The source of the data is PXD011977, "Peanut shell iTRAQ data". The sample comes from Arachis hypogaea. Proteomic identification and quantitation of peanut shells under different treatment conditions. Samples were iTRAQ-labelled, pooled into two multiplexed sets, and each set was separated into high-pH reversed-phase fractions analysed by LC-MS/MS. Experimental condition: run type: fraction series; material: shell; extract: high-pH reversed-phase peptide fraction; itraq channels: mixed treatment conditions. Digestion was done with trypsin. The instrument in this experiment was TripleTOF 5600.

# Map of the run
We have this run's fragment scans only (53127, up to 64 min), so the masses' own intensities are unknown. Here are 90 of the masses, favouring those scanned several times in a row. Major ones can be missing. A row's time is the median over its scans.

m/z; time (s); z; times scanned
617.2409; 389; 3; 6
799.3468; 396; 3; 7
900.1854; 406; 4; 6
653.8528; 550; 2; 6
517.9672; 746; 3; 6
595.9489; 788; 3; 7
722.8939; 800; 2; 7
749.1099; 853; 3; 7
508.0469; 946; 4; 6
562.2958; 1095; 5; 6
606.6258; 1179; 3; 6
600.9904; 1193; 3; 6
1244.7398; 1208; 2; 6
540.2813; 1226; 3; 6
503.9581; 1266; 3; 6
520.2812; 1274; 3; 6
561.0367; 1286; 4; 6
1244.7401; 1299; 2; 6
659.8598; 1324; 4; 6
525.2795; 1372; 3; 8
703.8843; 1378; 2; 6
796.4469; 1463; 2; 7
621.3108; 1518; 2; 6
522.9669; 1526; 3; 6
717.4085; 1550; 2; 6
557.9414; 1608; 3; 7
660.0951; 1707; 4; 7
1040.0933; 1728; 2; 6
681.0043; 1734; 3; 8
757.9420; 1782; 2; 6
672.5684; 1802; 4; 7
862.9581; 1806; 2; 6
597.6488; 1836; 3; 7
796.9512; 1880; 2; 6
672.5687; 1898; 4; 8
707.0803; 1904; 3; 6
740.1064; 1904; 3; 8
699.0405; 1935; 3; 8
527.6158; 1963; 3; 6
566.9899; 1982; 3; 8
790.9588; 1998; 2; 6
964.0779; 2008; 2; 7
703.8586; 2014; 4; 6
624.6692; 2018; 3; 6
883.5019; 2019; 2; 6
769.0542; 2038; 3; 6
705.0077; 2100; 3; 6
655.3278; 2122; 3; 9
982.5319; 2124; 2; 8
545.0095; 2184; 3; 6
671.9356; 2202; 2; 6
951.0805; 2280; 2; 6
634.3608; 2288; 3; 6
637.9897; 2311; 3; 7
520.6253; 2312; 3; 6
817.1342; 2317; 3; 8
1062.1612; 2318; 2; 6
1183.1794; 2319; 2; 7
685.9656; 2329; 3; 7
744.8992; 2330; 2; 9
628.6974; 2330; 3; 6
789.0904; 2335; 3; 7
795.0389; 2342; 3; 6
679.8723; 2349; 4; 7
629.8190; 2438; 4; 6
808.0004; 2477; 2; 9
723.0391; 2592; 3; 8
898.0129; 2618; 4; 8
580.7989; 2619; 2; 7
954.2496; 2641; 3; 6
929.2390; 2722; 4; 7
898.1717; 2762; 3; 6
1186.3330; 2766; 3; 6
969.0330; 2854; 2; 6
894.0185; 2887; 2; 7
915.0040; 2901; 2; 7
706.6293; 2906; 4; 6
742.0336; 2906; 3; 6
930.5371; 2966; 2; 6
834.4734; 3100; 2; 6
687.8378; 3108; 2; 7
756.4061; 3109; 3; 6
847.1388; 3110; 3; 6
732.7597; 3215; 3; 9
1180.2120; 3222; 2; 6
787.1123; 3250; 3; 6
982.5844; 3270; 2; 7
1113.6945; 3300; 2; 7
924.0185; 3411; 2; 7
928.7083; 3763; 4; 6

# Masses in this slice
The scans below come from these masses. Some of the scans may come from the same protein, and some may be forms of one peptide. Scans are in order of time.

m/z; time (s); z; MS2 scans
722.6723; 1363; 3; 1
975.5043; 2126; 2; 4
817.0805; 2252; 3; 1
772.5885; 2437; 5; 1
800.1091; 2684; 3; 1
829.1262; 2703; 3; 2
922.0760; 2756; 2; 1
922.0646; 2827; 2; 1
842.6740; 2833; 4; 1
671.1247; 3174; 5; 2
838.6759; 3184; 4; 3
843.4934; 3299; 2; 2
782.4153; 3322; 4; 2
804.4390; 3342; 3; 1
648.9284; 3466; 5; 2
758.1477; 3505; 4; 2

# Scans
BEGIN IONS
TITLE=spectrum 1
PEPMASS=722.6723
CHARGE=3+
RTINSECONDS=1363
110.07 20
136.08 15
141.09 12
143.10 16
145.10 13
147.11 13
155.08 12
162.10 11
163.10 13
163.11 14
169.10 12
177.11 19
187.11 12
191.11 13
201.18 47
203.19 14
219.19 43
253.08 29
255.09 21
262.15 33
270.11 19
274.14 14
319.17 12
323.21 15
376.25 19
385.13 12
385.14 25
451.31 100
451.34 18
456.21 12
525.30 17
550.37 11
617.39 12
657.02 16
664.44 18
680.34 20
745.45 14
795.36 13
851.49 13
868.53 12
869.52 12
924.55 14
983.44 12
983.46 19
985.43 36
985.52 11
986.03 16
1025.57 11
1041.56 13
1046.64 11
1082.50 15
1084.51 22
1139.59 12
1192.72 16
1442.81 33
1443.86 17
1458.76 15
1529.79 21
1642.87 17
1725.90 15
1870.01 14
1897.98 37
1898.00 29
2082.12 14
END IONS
Peak labels: 136.08 imm(Y), 262.15 y2+, 525.30 b2+, 680.34 y6+, 795.36 y7+, 983.44 y9+, 985.43 b6+, 1082.50 y10+, 1084.51 b7+
Peptide matches:
  [iTRAQ8plex]-GYTEDDVVSTDFVGDSR	moderate, 80%
  something else	very weak, 20%
Protein: Glyceraldehyde-3-phosphate dehydrogenase (Ahy_A03g014022, A0A445DWQ9), if the peptide is right

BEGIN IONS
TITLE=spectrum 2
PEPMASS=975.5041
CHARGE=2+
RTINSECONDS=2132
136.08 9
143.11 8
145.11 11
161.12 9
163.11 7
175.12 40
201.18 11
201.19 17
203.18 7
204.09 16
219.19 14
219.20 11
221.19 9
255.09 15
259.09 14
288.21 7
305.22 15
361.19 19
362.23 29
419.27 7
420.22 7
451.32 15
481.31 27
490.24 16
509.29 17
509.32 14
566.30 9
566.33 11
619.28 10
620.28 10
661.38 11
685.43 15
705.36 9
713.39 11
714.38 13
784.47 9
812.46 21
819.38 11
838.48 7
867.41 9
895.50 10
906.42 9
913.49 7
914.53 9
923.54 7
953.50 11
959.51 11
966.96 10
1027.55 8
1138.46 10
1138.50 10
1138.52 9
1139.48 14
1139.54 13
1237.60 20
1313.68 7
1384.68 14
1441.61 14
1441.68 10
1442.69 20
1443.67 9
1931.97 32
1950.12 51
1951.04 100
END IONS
Peak labels: 175.12 y1+, 305.22 intact tag, 361.19 y3+, 362.23 b1+, 481.31 a2+, 566.33 b3+, 619.28 y5+, 713.39 b4+, 784.47 a5+, 812.46 b5+, 819.38 y7+, 895.50 b6-H2O+, 906.42 y8+, 913.49 b6+, 966.96 parent-NH3++, 1138.50 y10+, 1237.60 y11+, 1313.68 b10-H2O+, 1441.68 y13+
Peptide matches:
  [iTRAQ8plex]-GFGFVTMSTVEEADR	very strong, 99%
Protein: RRM domain-containing protein (Ahy_B01g054087, A0A445AT93)

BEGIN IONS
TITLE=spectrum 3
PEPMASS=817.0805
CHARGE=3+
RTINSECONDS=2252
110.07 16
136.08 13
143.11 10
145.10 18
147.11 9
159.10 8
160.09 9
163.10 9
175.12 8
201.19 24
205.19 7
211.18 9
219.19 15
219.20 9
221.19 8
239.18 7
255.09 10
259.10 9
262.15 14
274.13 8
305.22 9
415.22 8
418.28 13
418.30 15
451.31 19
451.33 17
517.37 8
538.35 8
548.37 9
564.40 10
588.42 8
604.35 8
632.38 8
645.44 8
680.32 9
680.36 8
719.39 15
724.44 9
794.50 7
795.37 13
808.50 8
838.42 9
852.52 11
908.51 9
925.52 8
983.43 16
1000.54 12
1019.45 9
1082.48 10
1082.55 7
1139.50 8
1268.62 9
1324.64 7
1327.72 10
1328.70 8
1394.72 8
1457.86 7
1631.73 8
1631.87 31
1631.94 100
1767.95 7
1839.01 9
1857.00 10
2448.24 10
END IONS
Peak labels: 136.08 imm(Y), 175.12 y1+, 262.15 y2+, 305.22 intact tag, 588.42 b3+, 645.44 b4+, 795.37 y7+, 808.50 b5+, 983.43 y9+, 1268.62 b9+
Peptide matches:
  [iTRAQ8plex]-GILGYTEDDVVSTDFVGDSR	strong, 90%
Protein: Glyceraldehyde-3-phosphate dehydrogenase (Ahy_A03g014022, A0A445DWQ9)

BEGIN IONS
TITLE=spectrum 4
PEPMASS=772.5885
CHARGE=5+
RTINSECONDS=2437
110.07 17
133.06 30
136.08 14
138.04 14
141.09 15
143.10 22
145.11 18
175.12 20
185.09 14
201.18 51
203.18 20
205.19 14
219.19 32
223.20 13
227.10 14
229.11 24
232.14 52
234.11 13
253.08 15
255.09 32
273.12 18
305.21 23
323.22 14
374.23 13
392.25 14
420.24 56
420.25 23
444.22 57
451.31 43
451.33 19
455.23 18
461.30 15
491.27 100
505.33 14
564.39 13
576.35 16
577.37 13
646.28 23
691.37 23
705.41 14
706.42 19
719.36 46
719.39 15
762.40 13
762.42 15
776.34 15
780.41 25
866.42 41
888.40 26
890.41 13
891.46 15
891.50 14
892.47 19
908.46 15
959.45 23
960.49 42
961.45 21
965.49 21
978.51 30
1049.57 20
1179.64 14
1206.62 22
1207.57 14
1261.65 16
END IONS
Peak labels: 110.07 imm(H), 133.06 y1+, 234.11 y2+, 305.21 intact tag, 392.25 a1+, 420.24 b1+, 491.27 b2+, 691.37 a4+, 719.36 b4+, 866.42 b5+, 965.49 b6+
Peptide matches:
  [iTRAQ8plex]-DAPMFVVGVNEHEYK[iTRAQ8plex]PELDIISNASC[Carbamidomethyl]TTN	strong, 90%
Protein: Glyceraldehyde-3-phosphate dehydrogenase (Ahy_A03g014022, A0A445DWQ9)

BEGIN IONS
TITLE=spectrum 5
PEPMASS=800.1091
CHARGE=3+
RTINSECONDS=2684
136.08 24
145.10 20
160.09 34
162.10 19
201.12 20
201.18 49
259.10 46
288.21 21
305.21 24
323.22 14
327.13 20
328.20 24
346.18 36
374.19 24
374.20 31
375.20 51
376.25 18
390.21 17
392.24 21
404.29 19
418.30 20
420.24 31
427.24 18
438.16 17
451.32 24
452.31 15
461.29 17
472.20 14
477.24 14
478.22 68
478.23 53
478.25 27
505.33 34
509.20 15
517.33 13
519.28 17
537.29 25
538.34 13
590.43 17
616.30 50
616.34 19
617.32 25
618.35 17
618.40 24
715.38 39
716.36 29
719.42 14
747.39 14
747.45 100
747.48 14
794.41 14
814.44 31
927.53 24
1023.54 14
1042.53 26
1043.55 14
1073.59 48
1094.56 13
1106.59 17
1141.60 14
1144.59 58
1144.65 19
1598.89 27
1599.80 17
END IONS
Peak labels: 327.13 PDGG internal, 390.21 y3+, 392.24 b1+, 505.33 b2+, 590.43 a3+, 616.30 y5+, 618.40 b3+, 715.38 y6+, 747.45 b4+, 814.44 y7+, 927.53 y8+, 1073.59 b8+, 1144.59 b9+
Peptide matches:
  [iTRAQ8plex]-SLIEPDGGALVDLVVPESQR	very strong, 99%
Protein: sulfate adenylyltransferase (Ahy_A04g017428, A0A445DB21)

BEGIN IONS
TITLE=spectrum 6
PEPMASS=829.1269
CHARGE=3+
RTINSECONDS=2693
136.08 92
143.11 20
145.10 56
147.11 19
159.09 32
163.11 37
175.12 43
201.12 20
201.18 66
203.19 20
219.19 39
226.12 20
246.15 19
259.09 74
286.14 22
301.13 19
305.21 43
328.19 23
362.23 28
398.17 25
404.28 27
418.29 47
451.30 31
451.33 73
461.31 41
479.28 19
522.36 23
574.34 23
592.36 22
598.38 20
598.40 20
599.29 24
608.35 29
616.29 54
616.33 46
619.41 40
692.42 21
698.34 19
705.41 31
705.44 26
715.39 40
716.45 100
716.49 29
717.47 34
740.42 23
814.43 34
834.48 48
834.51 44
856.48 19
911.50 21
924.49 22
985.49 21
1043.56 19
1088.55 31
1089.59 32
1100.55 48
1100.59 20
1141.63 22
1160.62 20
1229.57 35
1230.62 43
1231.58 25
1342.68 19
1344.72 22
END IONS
Relative to scan 5, the neutral mass is about 87.05 Da heavier. Recurring here: that scan's y5+, y6+ and y7+. Shifted by that mass: that scan's b1+ to 479.28 (b2+ here), b3+ to 705.44 (b4+ here), b8+ to 1160.62 (b9+ here).
Peak labels: 175.12 y1+, 305.21 intact tag, 479.28 b2+, 574.34 b3-H2O+, 592.36 b3+, 599.29 y5-NH3+, 616.29 y5+, 698.34 y6-NH3+, 705.44 b4+, 715.39 y6+, 814.43 y7+, 834.48 b5+, 1141.63 y10+, 1160.62 b9+, 1344.72 b11+
Peptide matches:
  [iTRAQ8plex]-SSLIEPDGGALVDLVVPESQR	very strong, 99%
Protein: sulfate adenylyltransferase (Ahy_A04g017428, A0A445DB21)

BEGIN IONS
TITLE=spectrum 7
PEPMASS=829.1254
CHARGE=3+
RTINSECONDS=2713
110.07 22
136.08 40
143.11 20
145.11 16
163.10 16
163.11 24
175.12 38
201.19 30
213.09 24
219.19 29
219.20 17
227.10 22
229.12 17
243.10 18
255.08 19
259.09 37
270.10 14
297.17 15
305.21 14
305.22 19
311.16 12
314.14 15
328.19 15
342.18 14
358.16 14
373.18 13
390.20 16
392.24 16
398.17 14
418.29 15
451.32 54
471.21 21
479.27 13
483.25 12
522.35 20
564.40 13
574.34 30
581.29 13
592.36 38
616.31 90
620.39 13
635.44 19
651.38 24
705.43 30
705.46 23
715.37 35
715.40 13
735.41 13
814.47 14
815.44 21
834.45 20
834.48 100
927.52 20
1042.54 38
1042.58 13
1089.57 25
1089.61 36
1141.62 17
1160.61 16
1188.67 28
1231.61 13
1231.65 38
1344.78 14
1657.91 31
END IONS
Same precursor as scan 6 and at about the same time. Shared peaks include scan 6's b3+, b5+, b9+, y1+, y5+ and y10+.
Peak labels: 175.12 y1+, 270.10 PDG internal, 328.19 LVD internal, 373.18 y3-NH3+, 390.20 y3+, 479.27 b2+, 574.34 b3-H2O+, 592.36 b3+, 616.31 y5+, 715.37 y6+, 834.48 b5+, 927.52 y8+, 1042.54 y9+, 1141.62 y10+, 1160.61 b9+, 1231.65 b10+
Peptide matches:
  [iTRAQ8plex]-SSLIEPDGGALVDLVVPESQR	very strong, 99%
Protein: sulfate adenylyltransferase (Ahy_A04g017428, A0A445DB21)

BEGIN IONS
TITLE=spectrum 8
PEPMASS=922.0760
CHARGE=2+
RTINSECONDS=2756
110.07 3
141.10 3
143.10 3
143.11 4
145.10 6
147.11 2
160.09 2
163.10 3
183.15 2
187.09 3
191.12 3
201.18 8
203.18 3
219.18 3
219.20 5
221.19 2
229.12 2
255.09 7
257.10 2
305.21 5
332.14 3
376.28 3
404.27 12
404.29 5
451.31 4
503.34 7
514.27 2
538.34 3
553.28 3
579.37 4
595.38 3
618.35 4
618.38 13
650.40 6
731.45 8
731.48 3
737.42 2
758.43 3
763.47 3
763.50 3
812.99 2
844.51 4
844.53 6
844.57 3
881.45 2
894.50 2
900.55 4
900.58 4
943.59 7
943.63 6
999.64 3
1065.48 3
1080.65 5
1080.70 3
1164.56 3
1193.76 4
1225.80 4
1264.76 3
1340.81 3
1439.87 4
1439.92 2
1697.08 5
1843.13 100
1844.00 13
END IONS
Peak labels: 376.28 a1+, 404.29 b1+, 503.34 b2+, 579.37 y2+, 618.38 b3+, 650.40 y3+, 731.45 b4+, 763.50 y4+, 844.53 b5+, 900.55 y5+, 943.63 b6+, 999.64 y6+, 1080.65 b7+, 1193.76 b8+, 1225.80 y8+, 1264.76 b9+, 1340.81 y9+, 1439.87 y10+, 1697.08 b10+
Peptide matches:
  [iTRAQ8plex]-VVDLIVHIAK[iTRAQ8plex]Q	very strong, 99%
Protein: Glyceraldehyde-3-phosphate dehydrogenase (Ahy_A03g014022, A0A445DWQ9)

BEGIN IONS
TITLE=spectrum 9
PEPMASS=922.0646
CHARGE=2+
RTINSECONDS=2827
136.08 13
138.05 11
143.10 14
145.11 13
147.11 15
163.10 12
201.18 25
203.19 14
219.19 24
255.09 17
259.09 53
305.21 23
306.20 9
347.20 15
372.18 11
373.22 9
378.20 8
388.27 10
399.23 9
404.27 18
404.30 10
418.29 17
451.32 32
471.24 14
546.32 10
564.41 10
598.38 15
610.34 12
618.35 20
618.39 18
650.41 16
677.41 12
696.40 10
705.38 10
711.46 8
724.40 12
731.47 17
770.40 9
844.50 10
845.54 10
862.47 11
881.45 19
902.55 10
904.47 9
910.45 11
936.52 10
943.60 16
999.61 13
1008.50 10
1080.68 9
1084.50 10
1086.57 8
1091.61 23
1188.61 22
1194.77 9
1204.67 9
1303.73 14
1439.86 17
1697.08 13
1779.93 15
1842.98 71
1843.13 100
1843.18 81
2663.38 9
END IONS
Same precursor as scan 8. Shared peaks include scan 8's b3+, b10+, y3+ and y6+.
Peak labels: 618.39 b3+, 650.41 y3+, 731.47 b4+, 943.60 b6+, 999.61 y6+, 1080.68 b7+, 1697.08 b10+
Peptide matches:
  [iTRAQ8plex]-VVDLIVHIAK[iTRAQ8plex]Q	strong, 90%
Protein: Glyceraldehyde-3-phosphate dehydrogenase (Ahy_A03g014022, A0A445DWQ9)

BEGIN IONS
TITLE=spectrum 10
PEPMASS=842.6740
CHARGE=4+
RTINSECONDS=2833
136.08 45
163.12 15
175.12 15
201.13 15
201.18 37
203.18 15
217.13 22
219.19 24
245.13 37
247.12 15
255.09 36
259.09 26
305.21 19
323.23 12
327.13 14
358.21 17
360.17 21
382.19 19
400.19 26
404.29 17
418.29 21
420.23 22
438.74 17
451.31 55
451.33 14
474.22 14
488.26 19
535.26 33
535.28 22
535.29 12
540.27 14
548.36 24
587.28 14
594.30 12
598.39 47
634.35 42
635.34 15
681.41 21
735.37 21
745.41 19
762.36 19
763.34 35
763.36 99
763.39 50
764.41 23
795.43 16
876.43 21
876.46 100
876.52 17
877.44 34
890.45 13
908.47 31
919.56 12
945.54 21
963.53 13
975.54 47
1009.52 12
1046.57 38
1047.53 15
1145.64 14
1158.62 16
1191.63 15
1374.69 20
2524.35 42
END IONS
Peak labels: 136.08 imm(Y), 327.13 NDP internal, 358.21 PFI internal, 420.23 b1+, 451.31 y1+, 535.26 b2+, 598.39 y2+, 745.41 y3+, 763.39 b4+, 876.46 b5+, 908.47 y4+, 975.54 b6+, 1009.52 y5+, 1046.57 b7+, 1145.64 b8+, 1374.69 b10+
Peptide matches:
  [iTRAQ8plex]-DDVELVAVNDPFITTDYM[Oxidation]TYM[Oxidation]FK[iTRAQ8plex]	very strong, 99%
Protein: Glyceraldehyde-3-phosphate dehydrogenase (Ahy_A03g014022, A0A445DWQ9)

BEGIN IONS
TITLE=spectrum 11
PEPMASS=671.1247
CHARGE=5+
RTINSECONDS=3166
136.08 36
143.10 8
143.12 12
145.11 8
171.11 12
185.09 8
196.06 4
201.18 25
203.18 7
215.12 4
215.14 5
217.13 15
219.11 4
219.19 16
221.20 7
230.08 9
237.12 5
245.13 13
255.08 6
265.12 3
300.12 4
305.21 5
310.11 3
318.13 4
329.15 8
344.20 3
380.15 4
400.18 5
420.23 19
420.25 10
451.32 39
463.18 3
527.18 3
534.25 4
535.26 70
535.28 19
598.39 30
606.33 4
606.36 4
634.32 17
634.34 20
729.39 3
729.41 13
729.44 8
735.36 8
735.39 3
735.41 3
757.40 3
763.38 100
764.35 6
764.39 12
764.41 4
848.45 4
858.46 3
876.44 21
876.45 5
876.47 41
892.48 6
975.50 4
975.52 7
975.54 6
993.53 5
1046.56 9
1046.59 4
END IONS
Compared with scan 10, the neutral mass is about 16.08 Da lighter. The peaks in common include scan 10's b1+, b2+, b4+, b5+, b6+, b7+, y1+ and y2+.
Peak labels: 136.08 imm(Y), 215.14 IT internal, 217.13 PF-CO internal, 245.13 PF internal, 300.12 TTD-H2O internal, 318.13 TTD internal, 420.23 b1+, 451.32 y1+, 535.26 b2+, 598.39 y2+, 606.33 a3+, 634.34 b3+, 729.41 y3+, 763.38 b4+, 858.46 b5-H2O+, 876.45 b5+, 892.48 y4+, 975.52 y5-H2O+, 975.54 b6+, 993.53 y5+, 1046.56 b7+
Peptide matches:
  [iTRAQ8plex]-DDVELVAVNDPFITTDYM[Oxidation]TYMFK[iTRAQ8plex]	very strong, 99%
Protein: Glyceraldehyde-3-phosphate dehydrogenase (Ahy_A03g014022, A0A445DWQ9)

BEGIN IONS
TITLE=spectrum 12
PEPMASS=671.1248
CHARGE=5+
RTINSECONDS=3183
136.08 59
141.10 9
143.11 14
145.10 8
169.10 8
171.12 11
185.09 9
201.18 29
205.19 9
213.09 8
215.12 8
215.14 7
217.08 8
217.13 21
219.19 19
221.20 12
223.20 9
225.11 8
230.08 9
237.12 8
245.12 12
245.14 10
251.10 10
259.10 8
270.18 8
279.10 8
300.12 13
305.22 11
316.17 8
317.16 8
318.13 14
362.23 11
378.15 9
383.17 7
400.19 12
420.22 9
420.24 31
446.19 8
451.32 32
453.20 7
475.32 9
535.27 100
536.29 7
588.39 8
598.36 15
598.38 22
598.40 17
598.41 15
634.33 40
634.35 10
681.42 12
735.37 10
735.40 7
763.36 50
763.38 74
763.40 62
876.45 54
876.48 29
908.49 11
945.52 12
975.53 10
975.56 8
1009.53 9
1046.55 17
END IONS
The same precursor as scan 11 and at about the same time. A modification may sit on another residue here, which would move the fragments between the two sites. Recurring here: that scan's b1+, b2+, b3+, b4+, b6+, b7+, y1+ and y2+.
Peak labels: 136.08 imm(Y), 171.12 VA internal, 215.14 IT internal, 217.08 TD internal, 230.08 ND internal, 270.18 VAV internal, 300.12 TTD-H2O internal, 318.13 TTD internal, 420.24 b1+, 451.32 y1+, 535.27 b2+, 598.40 y2+, 634.33 b3+, 763.38 b4+, 908.49 y4+, 975.53 b6+, 1009.53 y5+, 1046.55 b7+
Peptide matches:
  [iTRAQ8plex]-DDVELVAVNDPFITTDYMTYM[Oxidation]FK[iTRAQ8plex]	very strong, 99%
Protein: Glyceraldehyde-3-phosphate dehydrogenase (Ahy_A03g014022, A0A445DWQ9)

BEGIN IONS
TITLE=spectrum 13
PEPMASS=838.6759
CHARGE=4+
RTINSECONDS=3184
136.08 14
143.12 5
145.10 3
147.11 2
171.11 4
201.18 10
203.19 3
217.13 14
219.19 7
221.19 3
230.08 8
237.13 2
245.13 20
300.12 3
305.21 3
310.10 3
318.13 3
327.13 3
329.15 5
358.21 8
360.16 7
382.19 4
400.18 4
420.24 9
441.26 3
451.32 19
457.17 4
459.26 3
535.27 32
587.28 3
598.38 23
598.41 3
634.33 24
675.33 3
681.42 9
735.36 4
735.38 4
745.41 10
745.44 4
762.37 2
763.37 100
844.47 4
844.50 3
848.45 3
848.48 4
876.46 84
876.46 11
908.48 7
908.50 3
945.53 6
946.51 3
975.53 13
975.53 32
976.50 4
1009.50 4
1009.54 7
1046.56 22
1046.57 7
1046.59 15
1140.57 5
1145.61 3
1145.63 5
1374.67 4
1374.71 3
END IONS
The same neutral mass as scan 12, at another charge and at about the same time. Recurring here: scan 12's b3+, b4+, b6+, b7+, y1+, y2+, y4+ and y5+.
Peak labels: 136.08 imm(Y), 305.21 intact tag, 327.13 NDP internal, 360.16 DPF internal, 400.18 AVND internal, 420.24 b1+, 451.32 y1+, 459.26 PFIT internal, 535.27 b2+, 598.38 y2+, 634.33 b3+, 675.33 PFITTD internal, 681.42 y3-CH4SO+, 735.38 a4+, 745.41 y3+, 763.37 b4+, 876.46 b5+, 908.48 y4+, 945.53 y5-CH4SO+, 975.53 b6+, 1009.54 y5+, 1046.57 b7+, 1140.57 y6+, 1145.63 b8+, 1374.71 b10+
Peptide matches:
  [iTRAQ8plex]-DDVELVAVNDPFITTDYMTYM[Oxidation]FK[iTRAQ8plex]	very strong, 99%
Protein: Glyceraldehyde-3-phosphate dehydrogenase (Ahy_A03g014022, A0A445DWQ9)

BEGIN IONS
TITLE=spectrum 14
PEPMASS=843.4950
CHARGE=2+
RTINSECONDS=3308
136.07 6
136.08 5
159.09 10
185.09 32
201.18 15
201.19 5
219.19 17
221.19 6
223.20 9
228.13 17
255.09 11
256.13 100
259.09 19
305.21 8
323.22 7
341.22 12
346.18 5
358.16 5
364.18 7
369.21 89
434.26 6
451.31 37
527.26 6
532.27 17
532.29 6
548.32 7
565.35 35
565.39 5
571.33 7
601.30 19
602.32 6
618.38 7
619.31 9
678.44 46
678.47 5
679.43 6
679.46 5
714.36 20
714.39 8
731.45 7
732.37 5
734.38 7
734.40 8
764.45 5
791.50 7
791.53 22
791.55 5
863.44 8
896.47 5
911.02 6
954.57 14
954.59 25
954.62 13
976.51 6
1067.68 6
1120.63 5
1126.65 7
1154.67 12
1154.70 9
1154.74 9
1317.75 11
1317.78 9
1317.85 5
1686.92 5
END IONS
Peak labels: 136.07 imm(Y), 185.09 b2+, 228.13 a3+, 256.13 b3+, 305.21 intact tag, 341.22 a4+, 346.18 IYS-H2O internal, 364.18 IYS internal, 369.21 b4+, 451.31 y1+, 532.27 b5+, 548.32 y2-NH3+, 565.35 y2+, 601.30 b6-H2O+, 619.31 b6+, 678.44 y3+, 714.39 b7-H2O+, 791.53 y4+, 954.59 y5+, 1067.68 y6+, 1154.70 y7+, 1317.78 y8+
Peptide matches:
  [Acetyl]-AAAIYSLYIINK[iTRAQ8plex]	very strong, 99%
Protein: Trafficking protein particle complex subunit (Ahy_A01g004271, A0A445AMQ1)

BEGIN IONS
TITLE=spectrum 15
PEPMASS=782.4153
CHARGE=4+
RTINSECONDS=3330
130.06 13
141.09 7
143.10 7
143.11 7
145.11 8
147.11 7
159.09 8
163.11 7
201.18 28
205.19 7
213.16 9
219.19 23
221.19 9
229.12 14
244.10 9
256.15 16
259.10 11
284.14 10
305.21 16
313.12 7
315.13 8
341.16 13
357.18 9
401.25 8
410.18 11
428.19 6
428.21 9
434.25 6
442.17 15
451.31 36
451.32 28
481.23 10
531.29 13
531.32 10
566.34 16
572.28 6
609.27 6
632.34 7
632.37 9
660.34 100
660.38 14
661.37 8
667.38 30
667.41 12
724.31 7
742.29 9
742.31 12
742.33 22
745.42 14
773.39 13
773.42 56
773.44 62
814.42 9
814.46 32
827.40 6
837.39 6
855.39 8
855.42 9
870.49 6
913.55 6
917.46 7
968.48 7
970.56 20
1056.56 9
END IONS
Peak labels: 159.09 imm(W), 305.21 intact tag, 315.13 AGAD internal, 341.16 PWG internal, 357.18 GADI internal, 428.19 PWGS internal, 451.32 y1+, 531.32 b2+, 566.34 y2+, 632.37 a3+, 660.34 b3+, 667.38 y3+, 773.44 b4+, 814.46 y4+, 870.49 b5+, 970.56 y6+, 1056.56 b6+
Peptide matches:
  [iTRAQ8plex]-PEEIPWGSAGADIIVESTGVFTDK[iTRAQ8plex]	strong, 90%
Protein: Glyceraldehyde-3-phosphate dehydrogenase (Ahy_A03g014022, A0A445DWQ9)

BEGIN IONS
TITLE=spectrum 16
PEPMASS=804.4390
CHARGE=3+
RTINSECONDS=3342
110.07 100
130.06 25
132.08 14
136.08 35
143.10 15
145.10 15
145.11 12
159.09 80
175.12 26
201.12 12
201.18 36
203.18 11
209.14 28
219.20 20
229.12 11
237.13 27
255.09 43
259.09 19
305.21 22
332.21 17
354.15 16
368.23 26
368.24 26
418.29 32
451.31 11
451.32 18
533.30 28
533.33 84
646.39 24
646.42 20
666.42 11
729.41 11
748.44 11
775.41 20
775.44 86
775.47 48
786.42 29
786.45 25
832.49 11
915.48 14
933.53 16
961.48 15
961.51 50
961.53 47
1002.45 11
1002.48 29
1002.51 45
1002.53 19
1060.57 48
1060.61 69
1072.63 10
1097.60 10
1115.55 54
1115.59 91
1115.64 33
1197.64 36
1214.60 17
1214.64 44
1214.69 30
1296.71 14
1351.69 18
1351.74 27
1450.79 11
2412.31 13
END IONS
Peak labels: 110.07 imm(H), 159.09 imm(W), 175.12 y1+, 201.12 LS internal, 209.14 VH-CO internal, 237.13 VH internal, 305.21 intact tag, 368.23 y3-NH3+, 418.29 b1+, 533.33 b2+, 646.42 b3+, 729.41 y6+, 775.44 b4+, 786.42 y7+, 915.48 y8+, 961.51 b14-H2O++, 961.53 b5+, 1002.51 y9+, 1060.61 b6+, 1097.60 y10-H2O+, 1115.59 y10+, 1197.64 b7+, 1214.64 y11+, 1296.71 b8+, 1351.69 y12+, 1450.79 y13+
Peptide matches:
  [iTRAQ8plex]-IDIEWVHVLSEGWASPLR	weak, 50%
  [iTRAQ8plex]-IDIEWVHVISEGWASPLR	weak, 50%
Leucine and isoleucine cannot be told apart here.
Protein: sulfate adenylyltransferase (Ahy_A04g017428, A0A445DB21)

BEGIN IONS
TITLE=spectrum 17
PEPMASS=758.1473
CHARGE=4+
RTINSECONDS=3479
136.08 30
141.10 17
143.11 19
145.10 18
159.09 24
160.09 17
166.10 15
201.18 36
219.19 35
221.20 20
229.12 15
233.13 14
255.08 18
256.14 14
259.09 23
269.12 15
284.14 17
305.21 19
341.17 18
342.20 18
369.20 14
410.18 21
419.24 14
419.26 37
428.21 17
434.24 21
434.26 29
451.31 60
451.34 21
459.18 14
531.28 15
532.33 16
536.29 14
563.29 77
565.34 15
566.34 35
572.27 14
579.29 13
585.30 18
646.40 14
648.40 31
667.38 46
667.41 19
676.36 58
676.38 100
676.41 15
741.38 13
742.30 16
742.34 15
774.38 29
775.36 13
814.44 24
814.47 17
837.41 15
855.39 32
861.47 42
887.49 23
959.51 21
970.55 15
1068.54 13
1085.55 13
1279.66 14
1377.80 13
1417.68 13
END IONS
Compared with scan 15, this peptide measures about 97.07 Da lighter. Shared peaks include that scan's y1+, y2+, y3+, y4+ and y6+. Moved by the same mass: that scan's b4+ to 676.38 (b3+ here).
Peak labels: 159.09 imm(W), 342.20 DII internal, 434.26 b1+, 451.31 y1+, 563.29 b2+, 566.34 y2+, 648.40 a3+, 667.38 y3+, 676.38 b3+, 814.47 y4+, 959.51 b5+, 970.55 y6+, 1085.55 b7-H2O+, 1417.68 b11+
Peptide matches:
  [iTRAQ8plex]-EEIPWGSAGADIIVESTGVFTDK[iTRAQ8plex]	strong, 90%
Protein: Glyceraldehyde-3-phosphate dehydrogenase (Ahy_A03g014022, A0A445DWQ9)

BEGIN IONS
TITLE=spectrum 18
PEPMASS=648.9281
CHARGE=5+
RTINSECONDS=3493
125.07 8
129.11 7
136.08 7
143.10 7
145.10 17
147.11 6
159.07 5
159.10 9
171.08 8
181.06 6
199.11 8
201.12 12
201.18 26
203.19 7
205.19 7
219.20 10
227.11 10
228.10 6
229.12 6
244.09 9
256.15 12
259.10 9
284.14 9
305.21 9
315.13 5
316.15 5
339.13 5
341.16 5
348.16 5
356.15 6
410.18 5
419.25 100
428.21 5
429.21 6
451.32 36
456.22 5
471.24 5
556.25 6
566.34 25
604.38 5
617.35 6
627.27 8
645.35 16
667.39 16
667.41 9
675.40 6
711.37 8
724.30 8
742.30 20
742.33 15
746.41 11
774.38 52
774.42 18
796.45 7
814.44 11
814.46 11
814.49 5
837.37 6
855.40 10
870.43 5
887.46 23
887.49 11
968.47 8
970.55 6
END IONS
Against scan 15, this peptide measures about 113.97 Da heavier. Recurring here: that scan's y1+, y2+, y3+, y4+ and y6+.
Peak labels: 159.07 SA internal, 244.09 GAD internal, 305.21 intact tag, 341.16 PWG internal, 356.15 PEE internal, 419.25 b1+, 451.32 y1+, 566.34 y2+, 617.35 a3+, 645.35 b3+, 667.39 y3+, 774.38 b4+, 796.45 y4-H2O+, 814.46 y4+, 870.43 b5-NH3+, 887.46 b5+, 970.55 y6+
Peptide matches:
  [iTRAQ8plex]-NPEEIPWGSAGADIIVESTGVFTDK[iTRAQ8plex]	strong, 90%
Protein: Glyceraldehyde-3-phosphate dehydrogenase (Ahy_A03g014022, A0A445DWQ9)

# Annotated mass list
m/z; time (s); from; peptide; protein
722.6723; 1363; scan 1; [iTRAQ8plex]-GYTEDDVVSTDFVGDSR (uncertain); Glyceraldehyde-3-phosphate dehydrogenase (A0A445DWQ9), if the peptide is right
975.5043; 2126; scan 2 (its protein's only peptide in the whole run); [iTRAQ8plex]-GFGFVTMSTVEEADR; RRM domain-containing protein (A0A445AT93) (rests on one peptide)
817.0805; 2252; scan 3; [iTRAQ8plex]-GILGYTEDDVVSTDFVGDSR; Glyceraldehyde-3-phosphate dehydrogenase (A0A445DWQ9)
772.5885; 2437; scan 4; [iTRAQ8plex]-DAPMFVVGVNEHEYK[iTRAQ8plex]PELDIISNASC[Carbamidomethyl]TTN; Glyceraldehyde-3-phosphate dehydrogenase (A0A445DWQ9)
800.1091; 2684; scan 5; [iTRAQ8plex]-SLIEPDGGALVDLVVPESQR; sulfate adenylyltransferase (A0A445DB21)
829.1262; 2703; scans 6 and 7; [iTRAQ8plex]-SSLIEPDGGALVDLVVPESQR; sulfate adenylyltransferase (A0A445DB21)
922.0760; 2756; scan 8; [iTRAQ8plex]-VVDLIVHIAK[iTRAQ8plex]Q; Glyceraldehyde-3-phosphate dehydrogenase (A0A445DWQ9)
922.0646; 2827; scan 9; [iTRAQ8plex]-VVDLIVHIAK[iTRAQ8plex]Q; Glyceraldehyde-3-phosphate dehydrogenase (A0A445DWQ9)
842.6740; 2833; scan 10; [iTRAQ8plex]-DDVELVAVNDPFITTDYM[Oxidation]TYM[Oxidation]FK[iTRAQ8plex]; Glyceraldehyde-3-phosphate dehydrogenase (A0A445DWQ9)
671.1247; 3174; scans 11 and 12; [iTRAQ8plex]-DDVELVAVNDPFITTDYM[Oxidation]TYMFK[iTRAQ8plex]; Glyceraldehyde-3-phosphate dehydrogenase (A0A445DWQ9)
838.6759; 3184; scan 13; [iTRAQ8plex]-DDVELVAVNDPFITTDYMTYM[Oxidation]FK[iTRAQ8plex]; Glyceraldehyde-3-phosphate dehydrogenase (A0A445DWQ9)
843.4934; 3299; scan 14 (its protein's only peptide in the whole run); [Acetyl]-AAAIYSLYIINK[iTRAQ8plex]; Trafficking protein particle complex subunit (A0A445AMQ1) (rests on one peptide)
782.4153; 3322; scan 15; [iTRAQ8plex]-PEEIPWGSAGADIIVESTGVFTDK[iTRAQ8plex]; Glyceraldehyde-3-phosphate dehydrogenase (A0A445DWQ9)
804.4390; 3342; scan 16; [iTRAQ8plex]-IDIEWVHVLSEGWASPLR (I or L uncertain); sulfate adenylyltransferase (A0A445DB21)
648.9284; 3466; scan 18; [iTRAQ8plex]-NPEEIPWGSAGADIIVESTGVFTDK[iTRAQ8plex]; Glyceraldehyde-3-phosphate dehydrogenase (A0A445DWQ9)
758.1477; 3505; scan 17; [iTRAQ8plex]-EEIPWGSAGADIIVESTGVFTDK[iTRAQ8plex]; Glyceraldehyde-3-phosphate dehydrogenase (A0A445DWQ9)

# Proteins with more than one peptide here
- Scans 3, 4, 8, 9, 10, 11, 12, 13, 15, 17 and 18: 7 peptides of Glyceraldehyde-3-phosphate dehydrogenase (Ahy_A03g014022, A0A445DWQ9). These scans cover residues 26-48, 83-107, 129-157, 274-293 and 326-336 of its 336 residues. Scan 1 may belong here too.
- Scans 5, 6, 7 and 16: 3 peptides of sulfate adenylyltransferase (Ahy_A04g017428, A0A445DB21). These scans cover residues 65-85 and 103-120 of its 481 residues.